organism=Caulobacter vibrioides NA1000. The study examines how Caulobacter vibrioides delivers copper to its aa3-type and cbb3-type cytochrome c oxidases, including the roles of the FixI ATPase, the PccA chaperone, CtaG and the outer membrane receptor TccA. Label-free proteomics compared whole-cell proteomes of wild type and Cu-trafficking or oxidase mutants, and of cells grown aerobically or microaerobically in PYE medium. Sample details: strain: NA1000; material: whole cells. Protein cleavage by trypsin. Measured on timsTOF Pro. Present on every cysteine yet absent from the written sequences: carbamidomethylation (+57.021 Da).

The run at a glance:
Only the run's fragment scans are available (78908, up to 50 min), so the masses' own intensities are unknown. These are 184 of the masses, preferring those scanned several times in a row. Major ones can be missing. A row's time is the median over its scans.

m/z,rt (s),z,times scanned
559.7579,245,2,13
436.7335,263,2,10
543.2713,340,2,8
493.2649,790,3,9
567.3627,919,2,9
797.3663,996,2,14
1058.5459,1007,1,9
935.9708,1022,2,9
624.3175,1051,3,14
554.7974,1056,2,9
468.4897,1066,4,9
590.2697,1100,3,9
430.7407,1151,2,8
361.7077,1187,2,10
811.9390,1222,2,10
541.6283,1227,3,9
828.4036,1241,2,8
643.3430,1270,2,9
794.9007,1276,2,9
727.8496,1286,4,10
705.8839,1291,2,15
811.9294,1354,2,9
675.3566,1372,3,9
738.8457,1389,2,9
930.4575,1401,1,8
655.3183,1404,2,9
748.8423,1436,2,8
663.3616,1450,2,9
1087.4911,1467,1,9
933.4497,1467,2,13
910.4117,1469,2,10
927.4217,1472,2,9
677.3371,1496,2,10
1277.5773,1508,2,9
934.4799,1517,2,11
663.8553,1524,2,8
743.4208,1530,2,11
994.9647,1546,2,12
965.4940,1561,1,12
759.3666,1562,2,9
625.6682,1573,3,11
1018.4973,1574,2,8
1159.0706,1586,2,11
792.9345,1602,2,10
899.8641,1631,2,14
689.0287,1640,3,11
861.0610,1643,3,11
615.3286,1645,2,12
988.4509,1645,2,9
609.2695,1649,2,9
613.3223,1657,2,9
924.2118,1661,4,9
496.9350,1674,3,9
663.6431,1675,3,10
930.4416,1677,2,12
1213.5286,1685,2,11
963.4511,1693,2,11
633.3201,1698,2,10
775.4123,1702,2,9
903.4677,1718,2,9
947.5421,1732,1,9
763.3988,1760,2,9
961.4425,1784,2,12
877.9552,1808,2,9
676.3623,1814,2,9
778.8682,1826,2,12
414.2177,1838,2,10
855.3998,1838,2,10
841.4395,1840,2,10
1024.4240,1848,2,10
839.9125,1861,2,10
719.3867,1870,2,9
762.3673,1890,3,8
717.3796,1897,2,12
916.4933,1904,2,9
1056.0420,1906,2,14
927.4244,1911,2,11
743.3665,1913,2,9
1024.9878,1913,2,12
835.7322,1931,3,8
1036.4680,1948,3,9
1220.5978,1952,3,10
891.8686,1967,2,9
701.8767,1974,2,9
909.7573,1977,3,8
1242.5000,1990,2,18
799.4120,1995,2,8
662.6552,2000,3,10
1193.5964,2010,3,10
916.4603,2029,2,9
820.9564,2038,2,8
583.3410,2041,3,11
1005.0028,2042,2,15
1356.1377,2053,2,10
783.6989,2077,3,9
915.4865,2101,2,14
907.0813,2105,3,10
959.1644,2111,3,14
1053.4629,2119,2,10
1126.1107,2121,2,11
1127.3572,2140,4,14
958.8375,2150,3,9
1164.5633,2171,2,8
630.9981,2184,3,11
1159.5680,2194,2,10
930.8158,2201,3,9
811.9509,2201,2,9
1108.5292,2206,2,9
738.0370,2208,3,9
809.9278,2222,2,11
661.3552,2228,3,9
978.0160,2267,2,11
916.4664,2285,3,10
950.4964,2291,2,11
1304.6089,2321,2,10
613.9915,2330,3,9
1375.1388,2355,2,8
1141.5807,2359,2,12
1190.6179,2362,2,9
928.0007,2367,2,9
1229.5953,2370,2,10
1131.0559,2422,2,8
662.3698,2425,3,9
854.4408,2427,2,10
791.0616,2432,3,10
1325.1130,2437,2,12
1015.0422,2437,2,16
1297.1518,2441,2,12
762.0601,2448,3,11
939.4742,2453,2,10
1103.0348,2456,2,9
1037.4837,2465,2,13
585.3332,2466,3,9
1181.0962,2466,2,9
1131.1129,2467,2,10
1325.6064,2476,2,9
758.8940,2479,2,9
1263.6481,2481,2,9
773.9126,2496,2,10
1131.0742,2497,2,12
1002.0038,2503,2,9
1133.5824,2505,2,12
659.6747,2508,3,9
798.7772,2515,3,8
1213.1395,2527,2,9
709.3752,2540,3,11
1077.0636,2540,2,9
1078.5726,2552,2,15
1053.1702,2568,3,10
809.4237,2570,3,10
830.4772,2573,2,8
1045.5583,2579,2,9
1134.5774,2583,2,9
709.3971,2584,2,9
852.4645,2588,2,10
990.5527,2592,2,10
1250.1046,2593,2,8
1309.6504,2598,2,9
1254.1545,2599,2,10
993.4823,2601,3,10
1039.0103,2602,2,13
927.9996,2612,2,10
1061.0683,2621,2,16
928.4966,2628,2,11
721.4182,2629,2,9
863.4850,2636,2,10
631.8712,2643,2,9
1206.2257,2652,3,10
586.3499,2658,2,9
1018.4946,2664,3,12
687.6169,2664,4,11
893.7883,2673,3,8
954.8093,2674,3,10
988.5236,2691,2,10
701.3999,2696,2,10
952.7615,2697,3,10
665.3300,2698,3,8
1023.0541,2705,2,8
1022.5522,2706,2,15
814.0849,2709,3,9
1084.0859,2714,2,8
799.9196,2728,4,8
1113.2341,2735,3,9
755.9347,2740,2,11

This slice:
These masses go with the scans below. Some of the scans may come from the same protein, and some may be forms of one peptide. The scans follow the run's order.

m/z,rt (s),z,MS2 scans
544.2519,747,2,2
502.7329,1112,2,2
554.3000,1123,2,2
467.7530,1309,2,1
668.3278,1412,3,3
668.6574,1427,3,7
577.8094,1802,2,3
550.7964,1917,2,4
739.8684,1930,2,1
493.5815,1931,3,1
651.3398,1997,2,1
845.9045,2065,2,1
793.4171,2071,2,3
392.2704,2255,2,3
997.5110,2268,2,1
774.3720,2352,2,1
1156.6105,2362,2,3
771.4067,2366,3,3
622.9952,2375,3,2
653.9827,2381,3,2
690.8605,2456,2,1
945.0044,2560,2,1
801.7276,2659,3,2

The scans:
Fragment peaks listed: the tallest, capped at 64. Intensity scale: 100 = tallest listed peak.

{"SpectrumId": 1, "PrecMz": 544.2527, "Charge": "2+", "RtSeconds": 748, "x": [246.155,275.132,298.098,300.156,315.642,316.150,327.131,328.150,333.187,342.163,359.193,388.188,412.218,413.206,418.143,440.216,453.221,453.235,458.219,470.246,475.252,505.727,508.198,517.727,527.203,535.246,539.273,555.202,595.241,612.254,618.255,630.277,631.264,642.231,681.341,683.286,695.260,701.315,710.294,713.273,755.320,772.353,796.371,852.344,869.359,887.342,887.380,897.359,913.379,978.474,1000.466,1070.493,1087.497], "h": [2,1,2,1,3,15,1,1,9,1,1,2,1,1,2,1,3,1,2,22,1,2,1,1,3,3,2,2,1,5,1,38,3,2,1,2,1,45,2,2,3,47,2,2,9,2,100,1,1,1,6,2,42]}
Top hit: SIDAACHSAR
Posterior probability: 99%
Peak annotations: 246.155 y2, 298.098 internal CH, 300.156 internal IDA, 315.642 y5^2, 316.150 b3, 333.187 y3, 440.216 b5-H2O, 453.221 y4-NH3, 458.219 b5, 470.246 y4, 535.246 p-H2O^2, 618.255 b6, 630.277 y5, 701.315 y6, 755.320 b7, 772.353 y7, 869.359 y8-H2O, 887.380 y8, 913.379 b9, 1000.466 y9, 1087.497 p

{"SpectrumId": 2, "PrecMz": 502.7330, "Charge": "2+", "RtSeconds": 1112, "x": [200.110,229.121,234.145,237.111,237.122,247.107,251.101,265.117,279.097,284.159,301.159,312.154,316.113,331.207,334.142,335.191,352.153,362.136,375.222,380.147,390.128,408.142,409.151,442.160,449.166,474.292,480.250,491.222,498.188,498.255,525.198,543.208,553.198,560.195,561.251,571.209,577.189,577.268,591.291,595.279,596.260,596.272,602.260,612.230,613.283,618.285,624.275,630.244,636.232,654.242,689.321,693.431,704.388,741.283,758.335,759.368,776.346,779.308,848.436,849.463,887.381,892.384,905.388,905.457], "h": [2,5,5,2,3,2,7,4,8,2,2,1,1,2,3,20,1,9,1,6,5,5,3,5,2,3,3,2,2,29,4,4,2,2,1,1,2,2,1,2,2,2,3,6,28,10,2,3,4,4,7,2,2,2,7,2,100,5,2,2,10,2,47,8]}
Top hit: VEYDYTSK
Posterior probability: 99%
Peak annotations: 229.121 b2, 234.145 y2, 237.122 internal YT-CO, 247.107 internal YT-H2O, 251.101 internal YD-CO, 265.117 internal YT, 279.097 internal YD, 334.142 internal YTS-H2O, 335.191 y3, 352.153 internal YTS, 362.136 internal DYT-H2O, 380.147 internal DYT, 390.128 internal EYD-H2O, 408.142 internal EYD, 442.160 internal YDY, 480.250 y4-H2O, 498.255 y4, 543.208 internal YDYT, 596.260 y5-NH3, 613.283 y5, 758.335 y6-H2O, 776.346 y6, 887.381 y7-H2O, 905.388 y7
Apparently also in the isolation window: VGGSTEVEVK, charge 2, m/z 502.77; its peaks: 375.222 y3, 474.292 y4, 704.388 y6, 848.436 y8, 905.457 y9

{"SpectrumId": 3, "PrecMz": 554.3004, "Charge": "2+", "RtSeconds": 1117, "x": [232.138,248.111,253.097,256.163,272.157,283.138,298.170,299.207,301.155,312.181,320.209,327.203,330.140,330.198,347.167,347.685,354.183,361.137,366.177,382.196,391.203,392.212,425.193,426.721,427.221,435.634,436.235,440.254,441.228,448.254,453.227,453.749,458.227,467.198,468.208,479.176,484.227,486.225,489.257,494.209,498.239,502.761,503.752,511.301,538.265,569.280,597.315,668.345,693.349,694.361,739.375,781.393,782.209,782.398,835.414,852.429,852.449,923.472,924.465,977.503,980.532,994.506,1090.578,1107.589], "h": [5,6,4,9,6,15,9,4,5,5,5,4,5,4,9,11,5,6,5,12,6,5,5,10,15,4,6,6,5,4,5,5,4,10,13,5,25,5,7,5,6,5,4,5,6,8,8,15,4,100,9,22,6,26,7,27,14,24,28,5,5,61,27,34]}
Top hit: IAAASPIHDGR
Posterior probability: 99%
Peak annotations: 232.138 y2, 256.163 b3, 299.207 a4, 327.203 b4, 330.140 y3-NH3, 347.167 y3, 347.685 y6^2, 366.177 internal IHD, 382.196 y7-H2O^2, 391.203 y7^2, 426.721 y8^2, 453.227 y9-H2O^2, 467.198 y4-NH3, 484.227 y4, 597.315 y5, 694.361 y6, 781.393 y7, 835.414 y8-NH3, 852.429 y8, 923.472 y9, 994.506 y10, 1107.589 p
Apparently also in the isolation window: QAGLAVAGEHR, charge 2, m/z 554.80; its peaks: 312.181 y2, 498.239 y4, 569.280 y5, 668.345 y6, 980.532 y10

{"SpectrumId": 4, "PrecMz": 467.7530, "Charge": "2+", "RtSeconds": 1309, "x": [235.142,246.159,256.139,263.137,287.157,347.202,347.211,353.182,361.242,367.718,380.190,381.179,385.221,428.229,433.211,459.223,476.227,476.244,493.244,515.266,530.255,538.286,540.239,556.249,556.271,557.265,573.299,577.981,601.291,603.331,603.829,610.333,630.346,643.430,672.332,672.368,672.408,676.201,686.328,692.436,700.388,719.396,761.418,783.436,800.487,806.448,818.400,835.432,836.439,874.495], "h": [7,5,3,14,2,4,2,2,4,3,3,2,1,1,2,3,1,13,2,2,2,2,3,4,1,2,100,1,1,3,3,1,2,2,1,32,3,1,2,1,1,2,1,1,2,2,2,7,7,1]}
Top hit: VYVPETAR
Posterior probability: 99%
Peak annotations: 235.142 a2, 246.159 y2, 263.137 b2, 287.157 y5^2, 347.202 y3, 459.223 y4-NH3, 476.244 y4, 556.271 y5-NH3, 573.299 y5, 672.368 y6, 818.400 y7-NH3, 835.432 y7, 836.439 y7 M+1

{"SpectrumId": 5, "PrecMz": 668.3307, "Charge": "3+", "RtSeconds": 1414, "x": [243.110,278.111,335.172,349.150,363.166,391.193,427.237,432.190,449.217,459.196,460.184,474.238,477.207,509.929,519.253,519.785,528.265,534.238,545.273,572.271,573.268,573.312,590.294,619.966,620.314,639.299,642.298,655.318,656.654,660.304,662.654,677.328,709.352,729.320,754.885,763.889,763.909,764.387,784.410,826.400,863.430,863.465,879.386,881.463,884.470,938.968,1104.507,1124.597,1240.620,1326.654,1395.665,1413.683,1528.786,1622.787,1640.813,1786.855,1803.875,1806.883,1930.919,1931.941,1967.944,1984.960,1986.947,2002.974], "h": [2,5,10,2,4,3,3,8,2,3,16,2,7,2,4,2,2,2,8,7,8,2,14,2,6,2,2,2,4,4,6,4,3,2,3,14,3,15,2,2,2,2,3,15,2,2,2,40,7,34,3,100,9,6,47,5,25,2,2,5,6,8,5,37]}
Top hit: AGAYNLSSDSRPPNANGVGR
Posterior probability: 99%
Peak annotations: 243.110 internal ANG, 335.172 a4, 349.150 internal AYN, 363.166 b4, 449.217 a5, 459.196 b5-H2O, 460.184 b5-NH3, 477.207 b5, 573.268 b6-NH3, 573.312 y6, 590.294 b6, 620.314 y12^2, 655.318 y13-NH3^2, 660.304 b7-NH3, 662.654 p-NH3^3, 677.328 b7, 754.885 y15-H2O^2, 763.889 y15^2, 764.387 y15^2 M+1, 784.410 y8, 879.386 b9, 881.463 y9, 1104.507 b11-H2O, 1124.597 y11, 1326.654 y13, 1395.665 y14-H2O, 1413.683 y14, 1640.813 y16, 1786.855 y17-NH3, 1803.875 y17, 1931.941 y19, 2002.974 p

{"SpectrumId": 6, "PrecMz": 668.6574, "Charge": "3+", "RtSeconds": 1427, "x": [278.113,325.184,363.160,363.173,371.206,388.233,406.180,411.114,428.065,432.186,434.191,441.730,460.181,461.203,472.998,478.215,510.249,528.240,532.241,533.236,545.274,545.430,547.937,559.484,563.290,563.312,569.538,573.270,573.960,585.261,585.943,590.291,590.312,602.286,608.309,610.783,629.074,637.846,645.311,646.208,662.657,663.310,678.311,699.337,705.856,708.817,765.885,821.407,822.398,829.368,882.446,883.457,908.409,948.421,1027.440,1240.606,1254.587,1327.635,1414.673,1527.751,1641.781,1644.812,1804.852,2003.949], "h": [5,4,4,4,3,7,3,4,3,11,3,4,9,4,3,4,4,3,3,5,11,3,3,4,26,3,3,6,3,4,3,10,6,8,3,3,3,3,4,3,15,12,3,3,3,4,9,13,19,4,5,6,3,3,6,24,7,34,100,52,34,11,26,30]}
Against scan 5, this peptide measures about 0.98 Da heavier. Shared peaks include scan 5's b4 and b6. Shifted by that mass: that scan's y9 to 882.446, y13 to 1327.635, y14 to 1414.673, y16 to 1641.781, y17 to 1804.852.
Top hit: AGAYNLSSDSRPPNAN[Deamidated]GVGR
Posterior probability: 80%
Also possible: AGAYNLSSDSRPPN[Deamidated]ANGVGR, probability 5%
Too few site-determining ions to place the modification firmly.
Peak annotations for the first candidate: 278.113 internal YN, 363.173 b4, 371.206 y4-NH3, 388.233 y4, 441.730 y9^2, 460.181 b5-NH3, 563.290 y11^2, 573.270 b6-NH3, 590.291 b6, 662.657 p-H2O^3, 699.337 y14-NH3^2, 821.407 y16^2, 882.446 y9, 883.457 y9 M+1, 948.421 b10-H2O, 1240.606 y12, 1327.635 y13, 1414.673 y14, 1527.751 y15, 1641.781 y16, 1804.852 y17, 2003.949 p

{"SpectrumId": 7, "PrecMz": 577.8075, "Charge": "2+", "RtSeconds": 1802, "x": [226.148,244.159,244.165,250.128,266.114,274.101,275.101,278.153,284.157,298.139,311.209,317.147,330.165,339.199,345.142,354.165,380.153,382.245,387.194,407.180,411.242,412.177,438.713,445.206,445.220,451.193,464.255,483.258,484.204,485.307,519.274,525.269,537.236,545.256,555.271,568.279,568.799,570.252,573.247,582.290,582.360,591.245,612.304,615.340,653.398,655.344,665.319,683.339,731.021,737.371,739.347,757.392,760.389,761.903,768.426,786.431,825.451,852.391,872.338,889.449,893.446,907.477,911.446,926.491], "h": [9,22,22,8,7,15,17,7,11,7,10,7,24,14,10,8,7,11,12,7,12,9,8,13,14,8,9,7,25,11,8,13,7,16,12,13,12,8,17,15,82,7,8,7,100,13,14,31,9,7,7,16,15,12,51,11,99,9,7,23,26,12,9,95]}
Top hit: DLTGDAPAGIPK
Posterior probability: 99%
Peak annotations: 244.165 y2, 274.101 internal TGD, 330.165 b3, 345.142 internal TGDA, 484.204 b5-H2O, 485.307 y5, 545.256 a6, 568.799 p-H2O^2, 573.247 b6, 582.360 y6, 653.398 y7, 768.426 y8, 825.451 y9, 911.446 b10, 926.491 y10

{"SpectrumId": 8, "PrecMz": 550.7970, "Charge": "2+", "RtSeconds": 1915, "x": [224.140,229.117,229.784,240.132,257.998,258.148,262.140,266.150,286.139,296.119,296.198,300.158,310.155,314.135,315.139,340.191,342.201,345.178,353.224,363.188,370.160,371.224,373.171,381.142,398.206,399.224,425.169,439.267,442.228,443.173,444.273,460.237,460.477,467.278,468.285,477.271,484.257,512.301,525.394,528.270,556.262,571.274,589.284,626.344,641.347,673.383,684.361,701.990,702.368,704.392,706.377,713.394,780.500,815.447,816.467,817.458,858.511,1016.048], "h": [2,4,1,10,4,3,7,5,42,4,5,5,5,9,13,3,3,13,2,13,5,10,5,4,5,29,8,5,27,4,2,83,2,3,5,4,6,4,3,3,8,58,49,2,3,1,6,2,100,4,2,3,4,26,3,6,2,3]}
Top hit: GDLLIEPTDK
Posterior probability: 99%
Peak annotations: 229.117 internal DL, 258.148 a3, 262.140 y2, 286.139 b3, 314.135 internal PTD, 342.201 internal DLL, 345.178 y3-H2O, 363.188 y3, 399.224 b4, 442.228 y4-H2O, 460.237 y4, 512.301 b5, 571.274 y5-H2O, 589.284 y5, 641.347 b6, 684.361 y6-H2O, 702.368 y6, 815.447 y7

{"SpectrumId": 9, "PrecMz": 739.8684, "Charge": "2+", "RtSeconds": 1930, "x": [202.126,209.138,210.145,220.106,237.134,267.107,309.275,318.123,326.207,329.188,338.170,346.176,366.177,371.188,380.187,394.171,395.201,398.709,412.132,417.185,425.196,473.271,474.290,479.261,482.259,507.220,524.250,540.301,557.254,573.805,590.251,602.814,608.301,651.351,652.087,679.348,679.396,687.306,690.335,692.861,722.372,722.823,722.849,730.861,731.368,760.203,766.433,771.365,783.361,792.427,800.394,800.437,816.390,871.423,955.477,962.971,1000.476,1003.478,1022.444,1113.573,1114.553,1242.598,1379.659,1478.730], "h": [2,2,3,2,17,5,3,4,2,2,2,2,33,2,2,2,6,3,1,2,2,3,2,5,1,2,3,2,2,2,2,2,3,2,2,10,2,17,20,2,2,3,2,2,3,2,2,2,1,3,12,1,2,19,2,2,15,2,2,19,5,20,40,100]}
Top hit: VHELEAIYEYGR
Posterior probability: 99%
Peak annotations: 209.138 a2, 237.134 b2, 267.107 internal HE, 366.177 b3, 395.201 y3, 479.261 b4, 507.220 y4-NH3, 524.250 y4, 608.301 b5, 679.348 b6, 687.306 y5, 690.335 y11^2, 730.861 p-H2O^2, 731.368 p-H2O^2 M+1, 783.361 y6-NH3, 792.427 b7, 800.394 y6, 871.423 y7, 955.477 b8, 1000.476 y8, 1113.573 y9, 1242.598 y10, 1379.659 y11, 1478.730 p

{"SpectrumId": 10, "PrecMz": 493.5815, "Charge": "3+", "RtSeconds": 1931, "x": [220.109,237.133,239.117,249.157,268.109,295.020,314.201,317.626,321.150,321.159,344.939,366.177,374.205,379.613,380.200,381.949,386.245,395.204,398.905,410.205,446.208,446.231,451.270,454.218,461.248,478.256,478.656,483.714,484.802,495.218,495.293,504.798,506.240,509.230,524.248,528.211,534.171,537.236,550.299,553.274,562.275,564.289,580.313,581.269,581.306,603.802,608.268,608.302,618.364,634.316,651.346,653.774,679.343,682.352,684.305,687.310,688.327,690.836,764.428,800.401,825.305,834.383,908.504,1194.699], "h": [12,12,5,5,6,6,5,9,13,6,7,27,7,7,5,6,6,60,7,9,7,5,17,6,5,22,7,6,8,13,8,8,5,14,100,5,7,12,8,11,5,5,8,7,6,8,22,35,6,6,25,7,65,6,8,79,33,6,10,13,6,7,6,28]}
Same neutral mass as scan 9, in a different charge state and at about the same time. The peaks in common include scan 9's b2, b3, b5, b6, y3, y4, y5 and y6.
Top hit: VHELEAIYEYGR
Posterior probability: 99%
Peak annotations: 237.133 b2, 366.177 b3, 395.204 y3, 461.248 b4-H2O, 506.240 y4-H2O, 524.248 y4, 580.313 a5, 608.302 b5, 651.346 a6, 679.343 b6, 687.310 y5, 800.401 y6

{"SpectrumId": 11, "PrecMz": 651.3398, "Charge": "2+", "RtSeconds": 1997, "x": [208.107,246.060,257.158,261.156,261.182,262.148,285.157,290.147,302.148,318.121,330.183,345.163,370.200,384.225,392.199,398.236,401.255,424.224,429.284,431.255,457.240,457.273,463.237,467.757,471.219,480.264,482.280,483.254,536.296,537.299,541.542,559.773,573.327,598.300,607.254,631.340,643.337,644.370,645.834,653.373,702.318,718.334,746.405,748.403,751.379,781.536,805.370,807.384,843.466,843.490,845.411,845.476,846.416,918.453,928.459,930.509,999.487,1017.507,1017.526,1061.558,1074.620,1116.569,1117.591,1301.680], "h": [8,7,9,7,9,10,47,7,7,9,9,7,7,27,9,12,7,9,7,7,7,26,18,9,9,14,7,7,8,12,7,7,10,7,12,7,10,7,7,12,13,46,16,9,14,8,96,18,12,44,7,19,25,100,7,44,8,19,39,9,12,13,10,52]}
Top hit: ANVVISIEDEGR
Posterior probability: 90%
Peak annotations: 257.158 a3, 285.157 b3, 384.225 b4, 718.334 y6, 805.370 y7, 918.453 y8, 1017.526 y9, 1301.680 p
Apparently also in the isolation window: IAGQSPLAVAMNK, charge 2, m/z 650.36; its peaks: 261.156 y2, 392.199 y3, 457.240 b5, 463.237 y4, 930.509 y9

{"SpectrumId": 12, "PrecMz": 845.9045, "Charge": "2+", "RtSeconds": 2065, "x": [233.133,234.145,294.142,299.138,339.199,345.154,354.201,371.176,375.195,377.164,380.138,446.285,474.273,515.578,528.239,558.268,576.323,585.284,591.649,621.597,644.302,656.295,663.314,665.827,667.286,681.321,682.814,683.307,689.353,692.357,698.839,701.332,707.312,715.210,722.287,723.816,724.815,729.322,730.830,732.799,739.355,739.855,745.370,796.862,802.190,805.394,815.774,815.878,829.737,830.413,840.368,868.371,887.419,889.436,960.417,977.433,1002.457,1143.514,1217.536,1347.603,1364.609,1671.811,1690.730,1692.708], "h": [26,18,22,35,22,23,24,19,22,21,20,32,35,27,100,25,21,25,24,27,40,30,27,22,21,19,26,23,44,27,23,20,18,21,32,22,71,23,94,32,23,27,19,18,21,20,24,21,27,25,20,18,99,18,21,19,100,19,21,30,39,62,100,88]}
Top hit: NVIFNTDPENDLSGR
Posterior probability: 90%
Peak annotations: 474.273 b4, 644.302 y6-NH3, 656.295 internal PENDLS, 682.814 y12^2, 689.353 b6, 730.830 y13-NH3^2, 739.355 y13^2, 739.855 y13^2 M+1, 887.419 y8, 1002.457 y9, 1217.536 y11, 1347.603 y12-NH3, 1364.609 y12

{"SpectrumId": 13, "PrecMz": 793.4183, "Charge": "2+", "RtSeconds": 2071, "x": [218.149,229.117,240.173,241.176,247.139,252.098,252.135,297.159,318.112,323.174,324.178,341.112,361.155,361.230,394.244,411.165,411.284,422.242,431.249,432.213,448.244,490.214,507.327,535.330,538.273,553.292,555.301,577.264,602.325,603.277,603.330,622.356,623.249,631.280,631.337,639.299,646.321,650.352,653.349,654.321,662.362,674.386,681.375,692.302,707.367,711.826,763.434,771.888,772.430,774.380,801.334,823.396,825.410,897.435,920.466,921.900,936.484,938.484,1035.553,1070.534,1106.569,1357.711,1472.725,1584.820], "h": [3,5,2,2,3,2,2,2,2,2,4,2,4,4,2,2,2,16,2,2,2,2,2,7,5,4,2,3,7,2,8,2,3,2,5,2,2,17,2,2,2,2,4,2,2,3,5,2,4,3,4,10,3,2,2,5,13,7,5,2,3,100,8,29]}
Top hit: IDPGPAVIGDGYAAAAK
Posterior probability: 99%
Peak annotations: 218.149 y2, 229.117 b2, 252.135 internal PGP, 323.174 internal PGPA, 422.242 internal PGPAV, 602.325 y13^2, 622.356 a7, 650.352 b7, 763.434 b8, 823.396 y9, 936.484 y10, 1035.553 y11, 1106.569 y12, 1357.711 y15, 1472.725 y16

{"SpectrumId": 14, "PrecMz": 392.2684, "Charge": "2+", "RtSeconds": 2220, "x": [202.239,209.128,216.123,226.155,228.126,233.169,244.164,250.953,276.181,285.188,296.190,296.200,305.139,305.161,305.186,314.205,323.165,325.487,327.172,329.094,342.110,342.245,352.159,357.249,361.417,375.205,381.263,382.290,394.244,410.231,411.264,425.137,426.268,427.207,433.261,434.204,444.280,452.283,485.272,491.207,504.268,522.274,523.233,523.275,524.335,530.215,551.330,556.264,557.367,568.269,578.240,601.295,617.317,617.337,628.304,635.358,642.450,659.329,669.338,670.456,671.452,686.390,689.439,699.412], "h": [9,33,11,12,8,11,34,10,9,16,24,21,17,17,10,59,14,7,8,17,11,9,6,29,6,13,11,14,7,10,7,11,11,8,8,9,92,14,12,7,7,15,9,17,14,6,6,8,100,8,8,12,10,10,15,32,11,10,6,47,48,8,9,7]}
Top hit: ILISLPK
Posterior probability: 90%
Peak annotations: 226.155 y2-H2O, 244.164 y2, 314.205 internal LIS, 357.249 y3, 426.268 y4-H2O, 444.280 y4, 557.367 y5, 670.456 y6

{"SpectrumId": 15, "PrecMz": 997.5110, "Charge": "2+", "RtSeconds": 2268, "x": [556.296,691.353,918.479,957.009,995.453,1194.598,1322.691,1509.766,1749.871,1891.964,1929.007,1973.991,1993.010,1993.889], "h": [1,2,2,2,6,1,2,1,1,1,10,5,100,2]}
Top hit: no reliable match
Several fragments fit a peptide of similar m/z: EIELADKFENLGAQM[Oxidation]IR, charge 2, m/z 997.01; its peaks: 556.296 b5, 691.353 y6, 918.479 y8, 1194.598 y10, 1322.691 y11

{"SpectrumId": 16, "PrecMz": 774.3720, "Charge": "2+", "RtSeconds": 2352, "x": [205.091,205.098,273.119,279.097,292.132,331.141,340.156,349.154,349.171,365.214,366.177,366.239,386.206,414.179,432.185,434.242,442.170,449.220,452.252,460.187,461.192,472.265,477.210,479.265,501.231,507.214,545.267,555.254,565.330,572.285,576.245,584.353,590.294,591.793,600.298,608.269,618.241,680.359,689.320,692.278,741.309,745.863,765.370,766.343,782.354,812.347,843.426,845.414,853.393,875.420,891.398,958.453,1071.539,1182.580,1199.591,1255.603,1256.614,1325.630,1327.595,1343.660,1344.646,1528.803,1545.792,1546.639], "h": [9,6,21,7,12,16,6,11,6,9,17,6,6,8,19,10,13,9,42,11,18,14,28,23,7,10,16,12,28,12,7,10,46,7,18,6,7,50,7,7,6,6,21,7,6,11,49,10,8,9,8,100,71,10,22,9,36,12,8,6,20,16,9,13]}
Top hit: GFSGQIDYDLSFAK
Posterior probability: 99%
Peak annotations: 205.098 b2, 273.119 internal SGQ, 279.097 internal DY, 292.132 b3, 331.141 b4-H2O, 349.154 b4, 365.214 y3, 386.206 internal SGQI, 434.242 y4-H2O, 452.252 y4, 460.187 b5-NH3, 477.210 b5, 565.330 y5, 572.285 b6-H2O, 590.294 b6, 591.793 y10-NH3^2, 600.298 y10^2, 680.359 y6, 745.863 y13^2, 765.370 p-H2O^2, 843.426 y7, 958.453 y8, 1071.539 y9, 1182.580 y10-NH3, 1199.591 y10, 1256.614 y11, 1325.630 y12-H2O, 1343.660 y12

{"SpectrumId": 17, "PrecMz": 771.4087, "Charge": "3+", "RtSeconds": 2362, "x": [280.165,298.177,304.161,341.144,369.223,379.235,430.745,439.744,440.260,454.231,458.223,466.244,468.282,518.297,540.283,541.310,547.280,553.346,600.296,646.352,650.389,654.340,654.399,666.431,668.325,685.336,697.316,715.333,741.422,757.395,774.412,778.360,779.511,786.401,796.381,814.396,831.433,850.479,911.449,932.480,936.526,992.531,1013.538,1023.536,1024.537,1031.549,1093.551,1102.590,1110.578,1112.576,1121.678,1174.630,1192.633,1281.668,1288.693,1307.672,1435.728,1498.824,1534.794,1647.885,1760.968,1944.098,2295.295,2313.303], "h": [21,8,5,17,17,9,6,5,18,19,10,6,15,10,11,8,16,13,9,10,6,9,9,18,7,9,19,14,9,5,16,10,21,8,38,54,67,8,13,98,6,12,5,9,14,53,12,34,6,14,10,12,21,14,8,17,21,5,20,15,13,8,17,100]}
Top hit: EQTLQDVPISVAVTGQQTIER
Posterior probability: 99%
Peak annotations: 280.165 internal PIS-H2O, 298.177 internal PIS, 304.161 y2, 341.144 b3-H2O, 454.231 b4-H2O, 458.223 internal TLQD, 468.282 internal PISVA, 518.297 y4, 600.296 b5, 646.352 y5, 697.316 b6-H2O, 715.333 b6, 774.412 y6, 786.401 a7, 796.381 b7-H2O, 814.396 b7, 831.433 y7, 911.449 b8, 932.480 y8, 1013.538 y9-H2O, 1024.537 b9, 1031.549 y9, 1093.551 b10-H2O, 1102.590 y10, 1192.633 b11-H2O, 1281.668 b12, 1288.693 y12, 1498.824 y14
Apparently also in the isolation window: RVDAVISHNSIDQVILIAPPR, charge 3, m/z 771.77; its peaks: 369.223 y3, 440.260 y4, 541.310 b5, 553.346 y5, 654.399 b6, 666.431 y6, 741.422 b7, 779.511 y7, 992.531 b9, 1307.672 b12, 1435.728 b13, 1534.794 b14, 1647.885 b15, 1760.968 b16

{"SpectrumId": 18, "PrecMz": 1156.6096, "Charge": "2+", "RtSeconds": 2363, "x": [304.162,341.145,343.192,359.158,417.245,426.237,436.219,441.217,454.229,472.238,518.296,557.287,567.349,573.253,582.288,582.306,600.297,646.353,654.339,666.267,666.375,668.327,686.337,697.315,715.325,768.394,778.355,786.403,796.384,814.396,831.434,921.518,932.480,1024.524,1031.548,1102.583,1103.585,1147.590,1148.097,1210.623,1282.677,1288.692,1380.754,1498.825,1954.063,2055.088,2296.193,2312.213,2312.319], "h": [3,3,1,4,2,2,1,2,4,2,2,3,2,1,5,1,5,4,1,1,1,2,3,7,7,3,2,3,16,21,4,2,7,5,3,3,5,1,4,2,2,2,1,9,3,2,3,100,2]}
Same neutral mass as scan 17, at another charge and at about the same time. Shared peaks include that scan's y4, y5, y7, y8, y9, y10, y12 and y14.
Top hit: EQTLQDVPISVAVTGQQTIER
Posterior probability: 99%
Peak annotations: 304.162 y2, 341.145 b3-H2O, 359.158 b3, 417.245 y3, 454.229 b4-H2O, 472.238 b4, 518.296 y4, 567.349 internal PISVAV, 582.288 b5-H2O, 600.297 b5, 646.353 y5, 697.315 b6-H2O, 715.325 b6, 786.403 a7, 796.384 b7-H2O, 814.396 b7, 831.434 y7, 932.480 y8, 1024.524 b9, 1031.548 y9, 1102.583 y10, 1147.590 p-H2O^2, 1148.097 p-NH3^2, 1210.623 b11, 1288.692 y12, 1380.754 b13, 1498.825 y14, 1954.063 y18, 2055.088 y19, 2312.213 p

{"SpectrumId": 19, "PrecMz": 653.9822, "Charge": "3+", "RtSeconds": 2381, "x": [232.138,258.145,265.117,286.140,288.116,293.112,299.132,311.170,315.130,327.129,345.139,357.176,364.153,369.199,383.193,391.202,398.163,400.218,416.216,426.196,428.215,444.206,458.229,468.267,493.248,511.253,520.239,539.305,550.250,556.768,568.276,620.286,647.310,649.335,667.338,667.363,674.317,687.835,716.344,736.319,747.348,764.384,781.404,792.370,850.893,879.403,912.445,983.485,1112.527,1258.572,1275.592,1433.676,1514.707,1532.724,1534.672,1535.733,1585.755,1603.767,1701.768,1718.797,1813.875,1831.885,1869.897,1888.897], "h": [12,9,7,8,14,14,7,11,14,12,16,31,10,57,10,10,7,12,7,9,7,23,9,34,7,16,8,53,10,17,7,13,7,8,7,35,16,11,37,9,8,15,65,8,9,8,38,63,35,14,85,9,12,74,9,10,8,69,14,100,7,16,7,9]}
Top hit: AGLDATGVYEAMNQAVHGR
Posterior probability: 99%
Peak annotations: 232.138 y2, 258.145 internal TGV, 265.117 internal YE-CO, 286.140 internal GLD, 293.112 internal YE, 345.139 internal DATG, 357.176 b4, 364.153 internal YEA, 369.199 y3, 391.202 y7^2, 400.218 a5, 428.215 b5, 468.267 y4, 511.253 b6-H2O, 539.305 y5, 556.768 y10^2, 568.276 b7-H2O, 667.338 b8-H2O, 667.363 y6, 687.835 y12^2, 716.344 y13^2, 764.384 y7-NH3, 781.404 y7, 850.893 y16-H2O^2, 912.445 y8, 983.485 y9, 1112.527 y10, 1258.572 y11-NH3, 1275.592 y11, 1514.707 y14-H2O, 1532.724 y14, 1585.755 y15-H2O, 1603.767 y15, 1701.768 y16-NH3, 1718.797 y16, 1813.875 y17-H2O, 1831.885 y17, 1888.897 y18

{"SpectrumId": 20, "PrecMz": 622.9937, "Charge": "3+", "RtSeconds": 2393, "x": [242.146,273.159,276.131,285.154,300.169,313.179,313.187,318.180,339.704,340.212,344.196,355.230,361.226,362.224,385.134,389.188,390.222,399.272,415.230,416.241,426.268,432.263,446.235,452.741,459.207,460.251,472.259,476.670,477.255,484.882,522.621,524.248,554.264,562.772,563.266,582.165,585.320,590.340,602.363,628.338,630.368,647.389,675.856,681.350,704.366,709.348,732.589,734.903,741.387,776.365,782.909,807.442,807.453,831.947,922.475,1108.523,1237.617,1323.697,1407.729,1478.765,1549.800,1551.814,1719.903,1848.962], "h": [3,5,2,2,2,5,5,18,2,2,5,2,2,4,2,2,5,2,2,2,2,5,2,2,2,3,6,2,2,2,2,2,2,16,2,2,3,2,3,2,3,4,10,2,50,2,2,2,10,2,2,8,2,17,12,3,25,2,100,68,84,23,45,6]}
Top hit: FGLAAGLISDDEALYRR
Posterior probability: 99%
Peak annotations: 300.169 b3-H2O, 313.187 internal GLAA, 318.180 b3, 339.704 y5^2, 432.263 a5, 452.741 y7-H2O^2, 460.251 b5, 477.255 y3-NH3, 554.264 y9-NH3^2, 562.772 y9^2, 590.340 y4-NH3, 602.363 a7, 630.368 b7, 675.856 y11^2, 704.366 y12^2, 807.442 y6, 831.947 y15^2, 922.475 y7, 1237.617 y10, 1407.729 y12, 1478.765 y13, 1549.800 y14, 1719.903 y16

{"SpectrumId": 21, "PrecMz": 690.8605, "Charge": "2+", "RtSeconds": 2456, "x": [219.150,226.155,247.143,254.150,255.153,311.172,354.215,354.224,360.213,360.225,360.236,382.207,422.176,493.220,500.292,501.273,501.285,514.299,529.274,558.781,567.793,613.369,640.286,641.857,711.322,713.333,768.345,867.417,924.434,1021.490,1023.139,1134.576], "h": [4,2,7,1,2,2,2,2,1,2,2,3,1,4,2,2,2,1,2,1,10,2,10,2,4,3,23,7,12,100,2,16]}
Top hit: VFLPGVGAFASCR
Posterior probability: 99%
Peak annotations: 219.150 a2, 247.143 b2, 254.150 internal PGV, 311.172 internal PGVG, 360.225 b3, 382.207 internal PGVGA, 422.176 y3, 493.220 y4, 514.299 b5, 529.274 internal PGVGAF, 558.781 y11-H2O^2, 567.793 y11^2, 613.369 b6, 640.286 y5, 711.322 y6, 768.345 y7, 867.417 y8, 924.434 y9, 1021.490 y10, 1134.576 y11

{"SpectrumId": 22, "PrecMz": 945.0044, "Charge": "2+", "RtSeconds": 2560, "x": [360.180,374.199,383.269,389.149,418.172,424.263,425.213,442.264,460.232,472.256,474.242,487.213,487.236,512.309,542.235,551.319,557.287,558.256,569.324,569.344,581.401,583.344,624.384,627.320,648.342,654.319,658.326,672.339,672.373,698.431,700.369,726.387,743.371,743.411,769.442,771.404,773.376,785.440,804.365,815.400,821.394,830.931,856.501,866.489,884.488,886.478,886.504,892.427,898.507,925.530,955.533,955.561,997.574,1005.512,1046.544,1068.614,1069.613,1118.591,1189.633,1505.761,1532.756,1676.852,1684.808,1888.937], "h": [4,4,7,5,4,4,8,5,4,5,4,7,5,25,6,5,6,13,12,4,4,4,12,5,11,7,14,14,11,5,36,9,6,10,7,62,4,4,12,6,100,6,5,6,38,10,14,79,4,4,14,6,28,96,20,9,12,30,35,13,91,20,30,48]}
Top hit: VLLGEGMAILAPNANSYR
Posterior probability: 99%
Peak annotations: 383.269 b4, 389.149 internal EGMA, 425.213 y3, 512.309 b5, 551.319 b6-H2O, 569.324 b6, 672.373 a7, 700.369 b7, 743.411 a8, 771.404 b8, 773.376 y15-H2O^2, 804.365 y7-NH3, 821.394 y7, 856.501 a9, 866.489 b9-H2O, 884.488 b9, 892.427 y8, 997.574 b10, 1005.512 y9, 1068.614 b11, 1118.591 y10, 1189.633 y11, 1676.852 y16

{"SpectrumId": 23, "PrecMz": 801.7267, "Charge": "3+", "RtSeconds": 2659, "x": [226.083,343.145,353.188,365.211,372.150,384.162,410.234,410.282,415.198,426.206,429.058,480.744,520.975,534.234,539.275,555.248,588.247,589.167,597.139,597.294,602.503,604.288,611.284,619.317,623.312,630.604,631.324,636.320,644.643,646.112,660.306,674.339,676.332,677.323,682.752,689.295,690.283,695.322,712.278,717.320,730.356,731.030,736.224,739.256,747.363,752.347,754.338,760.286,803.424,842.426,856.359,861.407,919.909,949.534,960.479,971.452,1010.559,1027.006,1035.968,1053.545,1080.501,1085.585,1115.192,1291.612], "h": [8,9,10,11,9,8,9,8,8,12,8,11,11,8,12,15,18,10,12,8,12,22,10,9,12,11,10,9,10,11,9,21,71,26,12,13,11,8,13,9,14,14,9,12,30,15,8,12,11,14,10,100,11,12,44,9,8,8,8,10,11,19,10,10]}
Top hit: GFQSNAFTGLGYSLVNAGEESVR
Posterior probability: 90%
Peak annotations: 480.744 y9^2, 534.234 b5, 588.247 b6-NH3, 619.317 y5, 676.332 y6, 747.363 y7, 752.347 b7, 861.407 y8, 960.479 y9, 1027.006 y20-H2O^2, 1080.501 b11

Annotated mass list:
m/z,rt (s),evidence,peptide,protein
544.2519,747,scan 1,SIDAACHSAR,astD1
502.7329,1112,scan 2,VEYDYTSK,TonB-dependent receptor (A0A0H3C705)
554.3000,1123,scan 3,IAAASPIHDGR,kdpD
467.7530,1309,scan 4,VYVPETAR,kdpD
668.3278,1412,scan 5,AGAYNLSSDSRPPNANGVGR,TonB-dependent receptor (A0A0H3C705)
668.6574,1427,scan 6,AGAYNLSSDSRPPNAN[Deamidated]GVGR (site uncertain),TonB-dependent receptor (A0A0H3C705)
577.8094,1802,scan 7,DLTGDAPAGIPK,TonB-dependent receptor (A0A0H3C705)
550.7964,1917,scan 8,GDLLIEPTDK,TonB-dependent receptor (A0A0H3C705)
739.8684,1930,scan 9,VHELEAIYEYGR,glnA3
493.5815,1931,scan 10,VHELEAIYEYGR,glnA3
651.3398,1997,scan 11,ANVVISIEDEGR,kdpD
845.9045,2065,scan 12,NVIFNTDPENDLSGR,TonB-dependent receptor (A0A0H3C705) (or a close relative)
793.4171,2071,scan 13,IDPGPAVIGDGYAAAAK,glnA3
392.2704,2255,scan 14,ILISLPK,kdpD
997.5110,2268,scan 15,unknown,-
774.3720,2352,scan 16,GFSGQIDYDLSFAK,TonB-dependent receptor (A0A0H3C705)
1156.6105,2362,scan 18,EQTLQDVPISVAVTGQQTIER,TonB-dependent receptor (A0A0H3C705)
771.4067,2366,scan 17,EQTLQDVPISVAVTGQQTIER,TonB-dependent receptor (A0A0H3C705)
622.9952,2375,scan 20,FGLAAGLISDDEALYRR,astD1
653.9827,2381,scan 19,AGLDATGVYEAMNQAVHGR,hisH
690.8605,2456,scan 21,VFLPGVGAFASCR,hisH
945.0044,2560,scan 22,VLLGEGMAILAPNANSYR,glnA3
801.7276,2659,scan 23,GFQSNAFTGLGYSLVNAGEESVR,TonB-dependent receptor (A0A0H3C705)

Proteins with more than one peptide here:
- Scans 1 and 20: 2 peptides of N-succinylglutamate 5-semialdehyde dehydrogenase 1 (astD1, Q9AAL5). These scans cover residues 27-36 and 389-405 of its 472 residues.
- Scans 2, 5, 6, 7, 8, 12, 16, 17, 18 and 23: 8 peptides of TonB-dependent receptor (CCNA_01042, A0A0H3C705). These scans cover residues 43-63, 228-237, 286-314, 581-600, 634-656, 713-724 and 746-753 of its 831 residues. 1 of the peptides could also come from a close relative.
- Scans 3, 4, 11 and 14: 4 peptides of histidine kinase (kdpD, A0A0H3C8H5). These scans cover residues 197-204, 807-818, 863-873 and 877-883 of its 892 residues.
- Scans 9, 10, 13 and 22: 3 peptides of Glutamine synthetase (glnA3, A0A0H3CCN7). These scans cover residues 42-53, 301-318 and 383-399 of its 460 residues.
- Scans 19 and 21: 2 peptides of Imidazole glycerol phosphate synthase subunit HisH (hisH, Q9A231). These scans cover residues 49-80 of its 213 residues.